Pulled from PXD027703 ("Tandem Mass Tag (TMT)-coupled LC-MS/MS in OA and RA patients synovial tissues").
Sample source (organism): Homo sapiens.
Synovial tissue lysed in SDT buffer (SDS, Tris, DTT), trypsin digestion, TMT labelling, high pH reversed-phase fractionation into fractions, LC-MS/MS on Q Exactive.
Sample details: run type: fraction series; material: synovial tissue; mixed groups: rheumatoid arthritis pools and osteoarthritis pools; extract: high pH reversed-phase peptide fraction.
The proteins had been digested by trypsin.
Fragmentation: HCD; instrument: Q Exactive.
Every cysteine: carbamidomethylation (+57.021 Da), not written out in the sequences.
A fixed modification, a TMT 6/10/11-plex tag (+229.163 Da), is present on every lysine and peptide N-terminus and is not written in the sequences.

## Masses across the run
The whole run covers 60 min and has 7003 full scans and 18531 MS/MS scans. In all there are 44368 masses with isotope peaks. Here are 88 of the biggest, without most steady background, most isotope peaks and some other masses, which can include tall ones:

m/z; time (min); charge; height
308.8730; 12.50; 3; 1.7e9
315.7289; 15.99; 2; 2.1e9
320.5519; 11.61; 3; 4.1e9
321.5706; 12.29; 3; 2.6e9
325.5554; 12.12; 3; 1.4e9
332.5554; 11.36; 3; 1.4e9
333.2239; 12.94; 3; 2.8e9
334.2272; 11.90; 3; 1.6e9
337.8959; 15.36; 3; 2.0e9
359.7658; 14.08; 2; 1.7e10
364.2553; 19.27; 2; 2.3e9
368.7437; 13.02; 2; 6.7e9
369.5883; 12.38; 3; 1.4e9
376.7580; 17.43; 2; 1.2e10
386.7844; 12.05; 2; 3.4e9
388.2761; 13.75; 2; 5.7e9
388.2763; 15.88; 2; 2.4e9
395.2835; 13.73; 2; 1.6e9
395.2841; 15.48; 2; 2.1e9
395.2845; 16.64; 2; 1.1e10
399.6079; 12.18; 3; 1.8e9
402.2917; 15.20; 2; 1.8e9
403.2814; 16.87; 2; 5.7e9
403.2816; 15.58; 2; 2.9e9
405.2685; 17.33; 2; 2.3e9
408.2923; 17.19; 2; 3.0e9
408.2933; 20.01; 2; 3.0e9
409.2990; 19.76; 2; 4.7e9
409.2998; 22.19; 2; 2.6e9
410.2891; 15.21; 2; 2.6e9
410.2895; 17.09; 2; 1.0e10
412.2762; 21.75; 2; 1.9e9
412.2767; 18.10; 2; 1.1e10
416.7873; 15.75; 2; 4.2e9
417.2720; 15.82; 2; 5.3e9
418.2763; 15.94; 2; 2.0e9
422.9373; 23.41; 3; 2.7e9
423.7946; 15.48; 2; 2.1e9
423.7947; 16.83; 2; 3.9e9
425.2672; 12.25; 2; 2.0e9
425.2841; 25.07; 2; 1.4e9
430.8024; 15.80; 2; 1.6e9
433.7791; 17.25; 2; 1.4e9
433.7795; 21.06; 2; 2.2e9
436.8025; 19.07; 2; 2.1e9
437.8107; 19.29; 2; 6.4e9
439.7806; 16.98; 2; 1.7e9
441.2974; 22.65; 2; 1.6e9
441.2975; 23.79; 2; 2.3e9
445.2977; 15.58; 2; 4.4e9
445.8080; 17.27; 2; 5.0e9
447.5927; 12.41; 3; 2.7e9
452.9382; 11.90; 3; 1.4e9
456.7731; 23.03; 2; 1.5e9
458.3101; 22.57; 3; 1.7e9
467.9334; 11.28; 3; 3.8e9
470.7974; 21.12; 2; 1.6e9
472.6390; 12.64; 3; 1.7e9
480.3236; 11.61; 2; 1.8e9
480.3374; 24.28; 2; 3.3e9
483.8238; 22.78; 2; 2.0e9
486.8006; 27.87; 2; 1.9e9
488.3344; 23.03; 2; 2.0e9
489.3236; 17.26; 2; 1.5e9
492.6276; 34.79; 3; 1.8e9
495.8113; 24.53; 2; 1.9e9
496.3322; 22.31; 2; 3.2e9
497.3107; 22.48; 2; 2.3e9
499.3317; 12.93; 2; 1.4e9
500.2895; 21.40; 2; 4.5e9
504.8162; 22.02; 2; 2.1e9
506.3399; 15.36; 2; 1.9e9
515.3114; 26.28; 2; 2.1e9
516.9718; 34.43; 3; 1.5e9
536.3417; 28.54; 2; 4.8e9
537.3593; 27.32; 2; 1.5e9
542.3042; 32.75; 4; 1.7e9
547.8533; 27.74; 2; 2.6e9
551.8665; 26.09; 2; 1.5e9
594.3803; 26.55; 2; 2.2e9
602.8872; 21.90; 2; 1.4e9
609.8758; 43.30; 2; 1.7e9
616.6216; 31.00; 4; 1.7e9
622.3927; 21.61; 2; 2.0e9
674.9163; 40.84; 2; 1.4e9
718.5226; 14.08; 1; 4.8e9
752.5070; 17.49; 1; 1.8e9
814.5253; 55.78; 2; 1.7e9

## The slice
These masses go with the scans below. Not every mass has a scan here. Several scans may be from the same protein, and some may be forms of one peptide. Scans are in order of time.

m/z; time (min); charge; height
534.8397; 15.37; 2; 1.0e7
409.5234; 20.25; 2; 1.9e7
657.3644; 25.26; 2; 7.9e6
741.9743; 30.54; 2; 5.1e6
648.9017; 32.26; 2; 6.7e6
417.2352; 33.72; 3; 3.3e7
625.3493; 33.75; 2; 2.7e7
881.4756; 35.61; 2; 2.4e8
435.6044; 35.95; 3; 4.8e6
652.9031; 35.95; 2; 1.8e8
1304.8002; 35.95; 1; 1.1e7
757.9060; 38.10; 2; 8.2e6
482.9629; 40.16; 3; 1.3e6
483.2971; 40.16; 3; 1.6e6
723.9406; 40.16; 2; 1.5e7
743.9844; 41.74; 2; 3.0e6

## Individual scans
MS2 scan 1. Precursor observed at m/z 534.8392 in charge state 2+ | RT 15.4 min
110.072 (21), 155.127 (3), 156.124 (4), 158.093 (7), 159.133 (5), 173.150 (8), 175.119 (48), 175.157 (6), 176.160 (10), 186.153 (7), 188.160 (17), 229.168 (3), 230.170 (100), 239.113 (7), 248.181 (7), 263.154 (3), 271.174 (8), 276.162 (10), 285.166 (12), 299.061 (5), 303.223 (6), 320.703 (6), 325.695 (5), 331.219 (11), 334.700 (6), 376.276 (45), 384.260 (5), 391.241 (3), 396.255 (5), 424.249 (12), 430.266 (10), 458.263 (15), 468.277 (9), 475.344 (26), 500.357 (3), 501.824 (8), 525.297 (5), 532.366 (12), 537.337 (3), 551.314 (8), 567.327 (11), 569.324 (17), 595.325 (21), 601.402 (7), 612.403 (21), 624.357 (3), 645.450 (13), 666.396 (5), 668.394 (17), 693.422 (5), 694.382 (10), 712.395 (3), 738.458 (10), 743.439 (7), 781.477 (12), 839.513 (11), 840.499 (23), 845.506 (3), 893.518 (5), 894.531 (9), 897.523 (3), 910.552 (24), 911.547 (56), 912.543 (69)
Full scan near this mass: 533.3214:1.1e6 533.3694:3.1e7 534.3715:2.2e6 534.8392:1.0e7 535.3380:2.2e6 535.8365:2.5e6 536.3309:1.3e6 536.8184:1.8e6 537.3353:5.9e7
Best candidate: THTVLLR - near certain
Annotation: 230.170: intact tag | 175.119: y1 | 110.072: imm H | 569.324: b3 | 668.394: b4 | 781.477: b5 | 331.219: b1 | 738.458: y6 | 468.277: b2 | 271.174: y2-NH3 | 551.314: b3-H2O | 158.093: y1-NH3 | 601.402: y5 | 334.700: b4(2+) | 303.223: a1 | 325.695: b4-H2O(2+) | 384.260: y3-NH3 | 500.357: y4 | 391.241: b5(2+)

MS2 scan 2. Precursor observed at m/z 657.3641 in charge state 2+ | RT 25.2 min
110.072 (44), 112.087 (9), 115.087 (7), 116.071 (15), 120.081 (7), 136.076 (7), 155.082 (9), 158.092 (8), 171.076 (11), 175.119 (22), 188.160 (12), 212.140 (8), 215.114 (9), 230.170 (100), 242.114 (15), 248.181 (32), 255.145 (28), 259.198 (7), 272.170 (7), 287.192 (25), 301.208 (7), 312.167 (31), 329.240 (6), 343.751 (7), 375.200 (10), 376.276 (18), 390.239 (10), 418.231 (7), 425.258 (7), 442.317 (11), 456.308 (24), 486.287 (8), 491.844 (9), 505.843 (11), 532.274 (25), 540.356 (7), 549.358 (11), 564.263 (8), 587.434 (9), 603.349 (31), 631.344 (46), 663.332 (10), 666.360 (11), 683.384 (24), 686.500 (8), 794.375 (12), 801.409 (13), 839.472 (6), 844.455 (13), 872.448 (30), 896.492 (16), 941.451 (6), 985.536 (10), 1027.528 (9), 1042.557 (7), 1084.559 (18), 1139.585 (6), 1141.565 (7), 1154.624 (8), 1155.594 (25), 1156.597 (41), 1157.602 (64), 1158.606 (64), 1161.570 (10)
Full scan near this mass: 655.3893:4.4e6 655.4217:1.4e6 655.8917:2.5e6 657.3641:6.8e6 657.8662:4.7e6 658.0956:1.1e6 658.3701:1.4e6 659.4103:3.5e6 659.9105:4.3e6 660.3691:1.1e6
Best candidate: GMGGVP[+15.9949]GALGPR - likely
Annotation: 230.170: intact tag | 631.344: b5 | 312.167: y3-NH3 | 603.349: a5 | 872.448: b8 | 255.145: y2-NH3 | 287.192: b1 | 532.274: b4 | 683.384: y7 | 175.119: y1 | 896.492: y10 | 242.114: internal-P[+15.9949]GA | 801.409: b7 | 844.455: a8 | 666.360: y7-NH3 | 390.239: a2 | 985.536: b9 | 1027.528: y11 | 112.087: imm R-NH3 | 158.092: y1-NH3 | 418.231: b2 | 272.170: y2 | 1042.557: b10 | 259.198: a1 | 839.472: y9

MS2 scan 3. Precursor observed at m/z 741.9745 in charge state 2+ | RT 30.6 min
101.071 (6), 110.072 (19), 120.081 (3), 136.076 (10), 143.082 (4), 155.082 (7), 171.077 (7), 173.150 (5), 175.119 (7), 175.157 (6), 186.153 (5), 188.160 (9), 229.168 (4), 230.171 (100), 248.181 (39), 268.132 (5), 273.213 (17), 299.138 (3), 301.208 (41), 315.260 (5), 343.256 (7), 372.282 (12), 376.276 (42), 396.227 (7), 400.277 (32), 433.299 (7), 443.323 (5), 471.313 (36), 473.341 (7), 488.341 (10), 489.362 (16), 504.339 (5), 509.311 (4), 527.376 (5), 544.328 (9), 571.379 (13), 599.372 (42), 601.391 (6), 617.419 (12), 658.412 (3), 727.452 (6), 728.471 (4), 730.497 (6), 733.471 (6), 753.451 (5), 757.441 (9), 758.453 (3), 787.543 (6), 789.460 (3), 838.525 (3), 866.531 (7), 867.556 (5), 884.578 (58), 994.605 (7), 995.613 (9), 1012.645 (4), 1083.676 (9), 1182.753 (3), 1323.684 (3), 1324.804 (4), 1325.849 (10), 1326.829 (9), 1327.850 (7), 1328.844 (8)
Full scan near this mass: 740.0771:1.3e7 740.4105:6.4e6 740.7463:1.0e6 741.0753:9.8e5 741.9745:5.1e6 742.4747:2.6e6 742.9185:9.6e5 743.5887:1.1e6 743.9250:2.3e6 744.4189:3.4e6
Best candidate: AVAQPGLQLK - near certain
Annotation: 230.171: intact tag | 884.578: y6 | 599.372: b4 | 376.276: y1 | 301.208: b1 | 471.313: b3 | 400.277: b2 | 273.213: a1 | 489.362: y2 | 571.379: a4 | 372.282: a2 | 617.419: y3 | 995.613: y7-NH3 | 1083.676: y8 | 155.082: internal-PG | 866.531: b7 | 396.227: internal-VAQP | 730.497: y4 | 101.071: imm Q | 867.556: y6-NH3 | 443.323: a3 | 753.451: b6 | 1012.645: y7 | 509.311: internal-PGLQL | 1182.753: y9

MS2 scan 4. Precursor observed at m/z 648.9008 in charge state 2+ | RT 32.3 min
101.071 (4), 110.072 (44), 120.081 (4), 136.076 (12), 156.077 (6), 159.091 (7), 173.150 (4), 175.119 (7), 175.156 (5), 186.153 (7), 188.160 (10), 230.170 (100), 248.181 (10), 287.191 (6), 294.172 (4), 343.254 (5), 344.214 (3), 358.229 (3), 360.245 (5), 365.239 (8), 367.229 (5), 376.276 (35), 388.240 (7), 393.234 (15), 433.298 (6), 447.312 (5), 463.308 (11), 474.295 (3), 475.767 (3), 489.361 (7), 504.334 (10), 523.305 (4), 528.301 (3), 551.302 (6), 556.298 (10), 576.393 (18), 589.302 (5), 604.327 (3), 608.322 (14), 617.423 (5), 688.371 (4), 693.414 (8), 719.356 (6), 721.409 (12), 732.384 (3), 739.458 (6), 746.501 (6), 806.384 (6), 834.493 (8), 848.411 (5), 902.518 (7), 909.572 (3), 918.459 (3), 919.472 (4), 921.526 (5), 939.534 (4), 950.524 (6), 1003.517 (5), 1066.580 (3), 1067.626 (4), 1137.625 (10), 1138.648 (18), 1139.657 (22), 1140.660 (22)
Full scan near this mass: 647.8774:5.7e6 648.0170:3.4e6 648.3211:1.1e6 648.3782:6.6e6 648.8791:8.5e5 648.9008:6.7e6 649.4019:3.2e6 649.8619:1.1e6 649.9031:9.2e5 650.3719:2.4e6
Best candidate: GTYGILSK - near certain
Annotation: 230.170: intact tag | 376.276: y1 | 576.393: y3 | 608.322: b4 | 136.076: imm Y | 721.409: b5 | 463.308: y2 | 834.493: b6 | 365.239: y5-NH3(2+) | 693.414: a5 | 388.240: b2 | 287.191: b1 | 746.501: y5 | 551.302: b3 | 360.245: a2 | 921.526: b7 | 523.305: a3

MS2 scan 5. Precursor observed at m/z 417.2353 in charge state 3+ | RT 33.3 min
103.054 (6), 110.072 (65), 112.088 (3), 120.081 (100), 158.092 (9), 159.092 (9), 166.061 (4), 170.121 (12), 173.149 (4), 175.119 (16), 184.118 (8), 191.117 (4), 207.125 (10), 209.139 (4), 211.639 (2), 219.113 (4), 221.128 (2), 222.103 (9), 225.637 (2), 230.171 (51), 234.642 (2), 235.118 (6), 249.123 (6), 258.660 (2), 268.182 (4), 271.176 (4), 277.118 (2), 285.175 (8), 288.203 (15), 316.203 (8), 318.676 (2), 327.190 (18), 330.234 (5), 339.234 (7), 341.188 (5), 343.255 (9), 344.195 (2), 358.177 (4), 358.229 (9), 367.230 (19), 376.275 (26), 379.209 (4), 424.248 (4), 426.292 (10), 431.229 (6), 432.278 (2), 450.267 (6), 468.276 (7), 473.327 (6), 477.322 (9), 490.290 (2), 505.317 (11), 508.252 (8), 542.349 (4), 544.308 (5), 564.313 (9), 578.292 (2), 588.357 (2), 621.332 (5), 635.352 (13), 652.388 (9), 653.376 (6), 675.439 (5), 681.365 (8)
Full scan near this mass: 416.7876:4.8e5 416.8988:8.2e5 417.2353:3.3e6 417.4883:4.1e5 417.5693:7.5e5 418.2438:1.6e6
Best candidate: HTFAFELR - near certain
Annotation: 120.081: imm F | 110.072: imm H | 230.171: intact tag | 367.230: b1 | 175.119: y1 | 288.203: y2 | 635.352: y5 | 158.092: y1-NH3 | 564.313: y4 | 184.118: b1(2+) | 468.276: b2 | 339.234: a1 | 249.123: internal-TF | 450.267: b2-H2O | 191.117: internal-FA-CO | 219.113: internal-FA | 271.176: y2-NH3 | 112.088: imm R-NH3 | 234.642: b2(2+) | 221.128: internal-TF-CO | 277.118: internal-FE | 225.637: b2-H2O(2+)

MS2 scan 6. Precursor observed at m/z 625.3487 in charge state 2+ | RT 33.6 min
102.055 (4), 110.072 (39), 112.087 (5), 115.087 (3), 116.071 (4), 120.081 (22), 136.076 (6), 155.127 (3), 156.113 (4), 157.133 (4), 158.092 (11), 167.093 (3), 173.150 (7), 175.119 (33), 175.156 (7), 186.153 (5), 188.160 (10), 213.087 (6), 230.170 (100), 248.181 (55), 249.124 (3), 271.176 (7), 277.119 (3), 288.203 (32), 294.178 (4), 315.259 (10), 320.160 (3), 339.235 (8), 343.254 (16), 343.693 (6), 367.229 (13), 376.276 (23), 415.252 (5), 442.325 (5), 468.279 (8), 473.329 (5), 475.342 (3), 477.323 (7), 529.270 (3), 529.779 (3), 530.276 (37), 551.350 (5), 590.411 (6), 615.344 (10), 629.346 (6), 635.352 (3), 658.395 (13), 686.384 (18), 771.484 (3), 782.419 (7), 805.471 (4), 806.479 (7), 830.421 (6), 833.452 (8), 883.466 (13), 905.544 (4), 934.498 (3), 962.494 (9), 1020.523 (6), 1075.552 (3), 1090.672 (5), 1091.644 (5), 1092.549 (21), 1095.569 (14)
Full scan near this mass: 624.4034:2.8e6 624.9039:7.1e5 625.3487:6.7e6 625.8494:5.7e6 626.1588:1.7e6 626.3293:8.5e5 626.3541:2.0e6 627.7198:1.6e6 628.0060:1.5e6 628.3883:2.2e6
Same neutral mass as scan 5, at another charge and at about the same time. The peaks in common include that scan's b1, b2, y1, y2 and y5.
Best candidate: HTFAFELR - near certain
Annotation: 230.170: intact tag | 110.072: imm H | 175.119: y1 | 288.203: y2 | 120.081: imm F | 686.384: b4 | 367.229: b1 | 883.466: y7 | 158.092: y1-NH3 | 615.344: b3 | 962.494: b6 | 339.235: a1 | 833.452: b5 | 468.279: b2 | 271.176: y2-NH3 | 782.419: y6 | 343.693: b4(2+) | 112.087: imm R-NH3 | 102.055: imm E | 320.160: internal-TFA | 635.352: y5 | 934.498: a6
Probable co-eluting peptide: LVTDLTK/2 at m/z 624.40, with 376.276: y1 | 442.325: b2 | 477.323: y2 | 590.411: y3 | 658.395: b4 | 771.484: b5 | 806.479: y5

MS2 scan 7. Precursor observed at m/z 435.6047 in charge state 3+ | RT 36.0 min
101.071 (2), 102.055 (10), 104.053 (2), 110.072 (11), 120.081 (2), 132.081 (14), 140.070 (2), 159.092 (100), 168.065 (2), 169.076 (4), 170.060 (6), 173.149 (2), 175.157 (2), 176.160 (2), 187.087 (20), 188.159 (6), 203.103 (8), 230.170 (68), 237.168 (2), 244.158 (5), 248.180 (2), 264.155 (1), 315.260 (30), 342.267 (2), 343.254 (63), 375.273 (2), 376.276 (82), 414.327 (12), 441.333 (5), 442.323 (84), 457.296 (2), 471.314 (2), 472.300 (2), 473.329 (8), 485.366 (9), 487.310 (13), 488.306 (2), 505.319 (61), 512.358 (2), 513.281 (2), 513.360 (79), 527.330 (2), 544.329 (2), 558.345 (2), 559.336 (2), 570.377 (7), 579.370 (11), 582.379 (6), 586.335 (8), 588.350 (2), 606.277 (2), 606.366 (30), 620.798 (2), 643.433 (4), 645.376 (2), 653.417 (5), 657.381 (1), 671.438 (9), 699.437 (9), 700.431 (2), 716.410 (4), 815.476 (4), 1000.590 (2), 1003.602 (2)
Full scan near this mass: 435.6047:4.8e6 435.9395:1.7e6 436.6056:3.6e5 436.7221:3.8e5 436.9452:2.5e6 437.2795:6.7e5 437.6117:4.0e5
Best candidate: IVAWTEK - very likely
Annotation: 159.092: imm W | 442.323: b2 | 376.276: y1 | 513.360: b3 | 230.170: intact tag | 343.254: b1 | 505.319: y2 | 315.260: a1 | 606.366: y3 | 487.310: y2-H2O | 414.327: a2 | 102.055: imm E | 485.366: a3 | 699.437: b4 | 244.158: y2-H2O(2+) | 588.350: y3-H2O

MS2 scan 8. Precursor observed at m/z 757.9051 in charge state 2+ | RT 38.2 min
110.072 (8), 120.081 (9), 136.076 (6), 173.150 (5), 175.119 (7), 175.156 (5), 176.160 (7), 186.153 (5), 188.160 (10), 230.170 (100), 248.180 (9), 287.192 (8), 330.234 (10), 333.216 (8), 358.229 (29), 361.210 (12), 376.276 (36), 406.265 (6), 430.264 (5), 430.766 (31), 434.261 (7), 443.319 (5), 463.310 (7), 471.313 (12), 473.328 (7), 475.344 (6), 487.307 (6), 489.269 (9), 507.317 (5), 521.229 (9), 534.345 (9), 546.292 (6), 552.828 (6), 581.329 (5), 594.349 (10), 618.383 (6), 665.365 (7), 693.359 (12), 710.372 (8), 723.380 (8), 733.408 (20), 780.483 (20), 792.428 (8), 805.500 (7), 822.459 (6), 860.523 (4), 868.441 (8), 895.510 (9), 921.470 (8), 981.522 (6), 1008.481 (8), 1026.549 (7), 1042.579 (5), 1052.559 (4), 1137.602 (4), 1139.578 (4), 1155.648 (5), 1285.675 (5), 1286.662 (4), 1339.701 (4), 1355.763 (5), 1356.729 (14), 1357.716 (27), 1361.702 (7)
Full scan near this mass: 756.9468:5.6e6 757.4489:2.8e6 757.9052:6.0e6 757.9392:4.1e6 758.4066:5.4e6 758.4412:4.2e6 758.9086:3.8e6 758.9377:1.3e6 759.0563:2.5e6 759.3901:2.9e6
Best candidate: MQGFVESMK - very likely
Annotation: 230.170: intact tag | 376.276: y1 | 361.210: b1 | 693.359: b4 | 594.349: y3 | 120.081: imm F | 489.269: b2 | 333.216: a1 | 792.428: b5 | 921.470: b6 | 665.365: a4 | 1026.549: y7 | 546.292: b3 | 822.459: y5 | 507.317: y2

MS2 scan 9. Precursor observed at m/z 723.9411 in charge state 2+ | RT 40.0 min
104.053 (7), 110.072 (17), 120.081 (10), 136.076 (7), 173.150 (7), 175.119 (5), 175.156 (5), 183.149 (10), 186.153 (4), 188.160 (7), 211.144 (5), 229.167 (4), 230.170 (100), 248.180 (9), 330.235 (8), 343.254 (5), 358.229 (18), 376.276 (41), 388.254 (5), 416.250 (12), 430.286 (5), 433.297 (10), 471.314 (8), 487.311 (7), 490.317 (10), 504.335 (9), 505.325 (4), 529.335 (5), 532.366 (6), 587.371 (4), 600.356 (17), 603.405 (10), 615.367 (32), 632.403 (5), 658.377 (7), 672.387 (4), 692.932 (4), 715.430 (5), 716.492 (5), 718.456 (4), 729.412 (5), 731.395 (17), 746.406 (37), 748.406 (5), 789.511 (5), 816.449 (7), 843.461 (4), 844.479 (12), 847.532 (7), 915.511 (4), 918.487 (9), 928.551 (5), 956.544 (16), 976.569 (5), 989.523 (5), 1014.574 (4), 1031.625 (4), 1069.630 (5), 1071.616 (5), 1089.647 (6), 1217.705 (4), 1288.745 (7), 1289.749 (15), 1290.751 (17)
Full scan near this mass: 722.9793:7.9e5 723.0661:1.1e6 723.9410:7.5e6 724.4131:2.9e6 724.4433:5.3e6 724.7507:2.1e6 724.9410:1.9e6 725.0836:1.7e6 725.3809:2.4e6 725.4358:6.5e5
Best candidate: WLEASVVGK - very likely
Annotation: 230.170: intact tag | 376.276: y1 | 416.250: b1 | 433.297: y2 | 658.377: b3 | 816.449: b5 | 532.366: y3 | 529.335: b2 | 388.254: a1 | 715.430: p-NH3(2+) | 1071.616: b8 | 729.412: b4 | 789.511: y6 | 718.456: y5 | 1014.574: b7 | 1031.625: y8 | 915.511: b6
Probable co-eluting peptide: QLEMILNK/2 at m/z 723.94, with 471.314: b2 | 490.317: y2 | 600.356: b3 | 603.405: y3 | 716.492: y4 | 731.395: b4 | 844.479: b5 | 847.532: y5 | 976.569: y6 | 1089.647: y7

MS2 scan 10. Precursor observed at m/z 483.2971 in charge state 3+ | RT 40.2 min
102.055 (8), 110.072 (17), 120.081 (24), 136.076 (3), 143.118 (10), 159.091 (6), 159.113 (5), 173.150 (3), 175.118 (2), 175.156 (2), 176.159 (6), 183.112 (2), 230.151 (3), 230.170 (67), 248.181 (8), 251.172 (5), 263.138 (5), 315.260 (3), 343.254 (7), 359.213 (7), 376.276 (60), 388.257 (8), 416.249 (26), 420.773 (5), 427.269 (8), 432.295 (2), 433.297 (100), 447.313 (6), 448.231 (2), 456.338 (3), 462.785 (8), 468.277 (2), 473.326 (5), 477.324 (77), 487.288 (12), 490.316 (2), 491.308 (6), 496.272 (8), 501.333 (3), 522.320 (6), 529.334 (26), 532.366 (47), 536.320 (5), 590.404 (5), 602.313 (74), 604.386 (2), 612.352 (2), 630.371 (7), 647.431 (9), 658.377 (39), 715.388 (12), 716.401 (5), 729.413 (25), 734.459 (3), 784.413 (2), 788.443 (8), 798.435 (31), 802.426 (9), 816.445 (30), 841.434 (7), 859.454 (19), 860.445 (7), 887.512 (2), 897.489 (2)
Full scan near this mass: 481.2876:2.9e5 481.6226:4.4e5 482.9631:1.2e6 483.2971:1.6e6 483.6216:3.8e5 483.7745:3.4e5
Best candidate: WLEASVVGK isolated at M+1 - near certain
Annotation: 433.297: y2 | 230.170: intact tag | 376.276: y1 | 532.366: y3 | 658.377: b3 | 798.435: b5-H2O | 816.445: b5 | 529.334: b2 | 416.249: b1 | 729.413: b4 | 388.257: a1 | 102.055: imm E | 159.091: imm W

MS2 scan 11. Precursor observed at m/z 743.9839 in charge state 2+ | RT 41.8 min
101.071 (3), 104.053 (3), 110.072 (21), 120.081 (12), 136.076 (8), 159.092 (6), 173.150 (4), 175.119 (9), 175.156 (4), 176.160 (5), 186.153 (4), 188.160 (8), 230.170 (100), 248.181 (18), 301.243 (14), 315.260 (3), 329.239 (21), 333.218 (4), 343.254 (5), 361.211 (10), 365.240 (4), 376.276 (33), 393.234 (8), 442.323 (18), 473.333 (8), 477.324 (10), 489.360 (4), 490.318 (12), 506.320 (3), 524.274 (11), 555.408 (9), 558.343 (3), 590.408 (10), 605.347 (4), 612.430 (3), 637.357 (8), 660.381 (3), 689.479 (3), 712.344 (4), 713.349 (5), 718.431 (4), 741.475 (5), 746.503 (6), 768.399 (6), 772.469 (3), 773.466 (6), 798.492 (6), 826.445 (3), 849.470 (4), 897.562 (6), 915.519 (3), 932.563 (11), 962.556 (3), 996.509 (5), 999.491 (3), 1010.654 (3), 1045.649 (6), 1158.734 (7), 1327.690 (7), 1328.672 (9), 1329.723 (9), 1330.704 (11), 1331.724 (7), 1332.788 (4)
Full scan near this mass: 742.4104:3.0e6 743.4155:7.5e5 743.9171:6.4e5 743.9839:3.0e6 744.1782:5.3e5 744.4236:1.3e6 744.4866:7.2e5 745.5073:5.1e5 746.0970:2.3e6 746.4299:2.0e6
Best candidate: VLLGEGVLTK - toss-up / VLIGEGVLTK - toss-up
The I/L forms fit the peaks equally well.
Annotation, assuming the first: 230.170: intact tag | 376.276: y1 | 329.239: b1 | 442.323: b2 | 301.243: a1 | 932.563: y7 | 477.324: y2 | 590.408: y3 | 555.408: b3 | 1158.734: y9 | 897.562: b7 | 746.503: y5 | 798.492: b6 | 1045.649: y8 | 741.475: b5 | 365.240: y5-NH3(2+) | 612.430: b4 | 689.479: y4 | 1010.654: b8

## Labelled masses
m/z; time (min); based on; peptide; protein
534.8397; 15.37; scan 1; THTVLLR; THBS3
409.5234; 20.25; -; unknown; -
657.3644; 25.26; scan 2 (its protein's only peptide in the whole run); GMGGVP[+15.9949]GALGPR (uncertain); COL8A1, if the peptide is right (rests on one peptide)
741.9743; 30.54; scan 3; AVAQPGLQLK; THBS3
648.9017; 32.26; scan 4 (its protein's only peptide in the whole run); GTYGILSK; GOLGA3 (rests on one peptide)
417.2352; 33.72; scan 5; HTFAFELR; CPA3
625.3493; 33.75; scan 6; HTFAFELR; CPA3
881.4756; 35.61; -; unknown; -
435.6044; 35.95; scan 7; IVAWTEK; CPA3
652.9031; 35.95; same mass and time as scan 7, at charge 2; IVAWTEK; CPA3
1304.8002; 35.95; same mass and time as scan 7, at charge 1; IVAWTEK; CPA3
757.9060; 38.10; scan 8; MQGFVESMK; THBS3
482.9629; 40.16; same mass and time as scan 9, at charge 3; WLEASVVGK; THBS3
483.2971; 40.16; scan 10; WLEASVVGK isolated at M+1; THBS3
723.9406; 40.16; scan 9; WLEASVVGK; THBS3
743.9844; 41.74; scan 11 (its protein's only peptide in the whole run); VLLGEGVLTK (I or L uncertain); PLEKHF1 (or a close relative) (rests on one peptide)

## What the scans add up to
- Scans 1, 3, 8, 9 and 10: 4 peptides of Thrombospondin-3 (THBS3, P49746). These scans cover residues 84-92, 122-128, 180-188 and 824-833 of its 956 residues.
- Scans 5, 6 and 7: 2 peptides of Mast cell carboxypeptidase A (CPA3, P15088). These scans cover residues 125-131 and 373-380 of its 417 residues.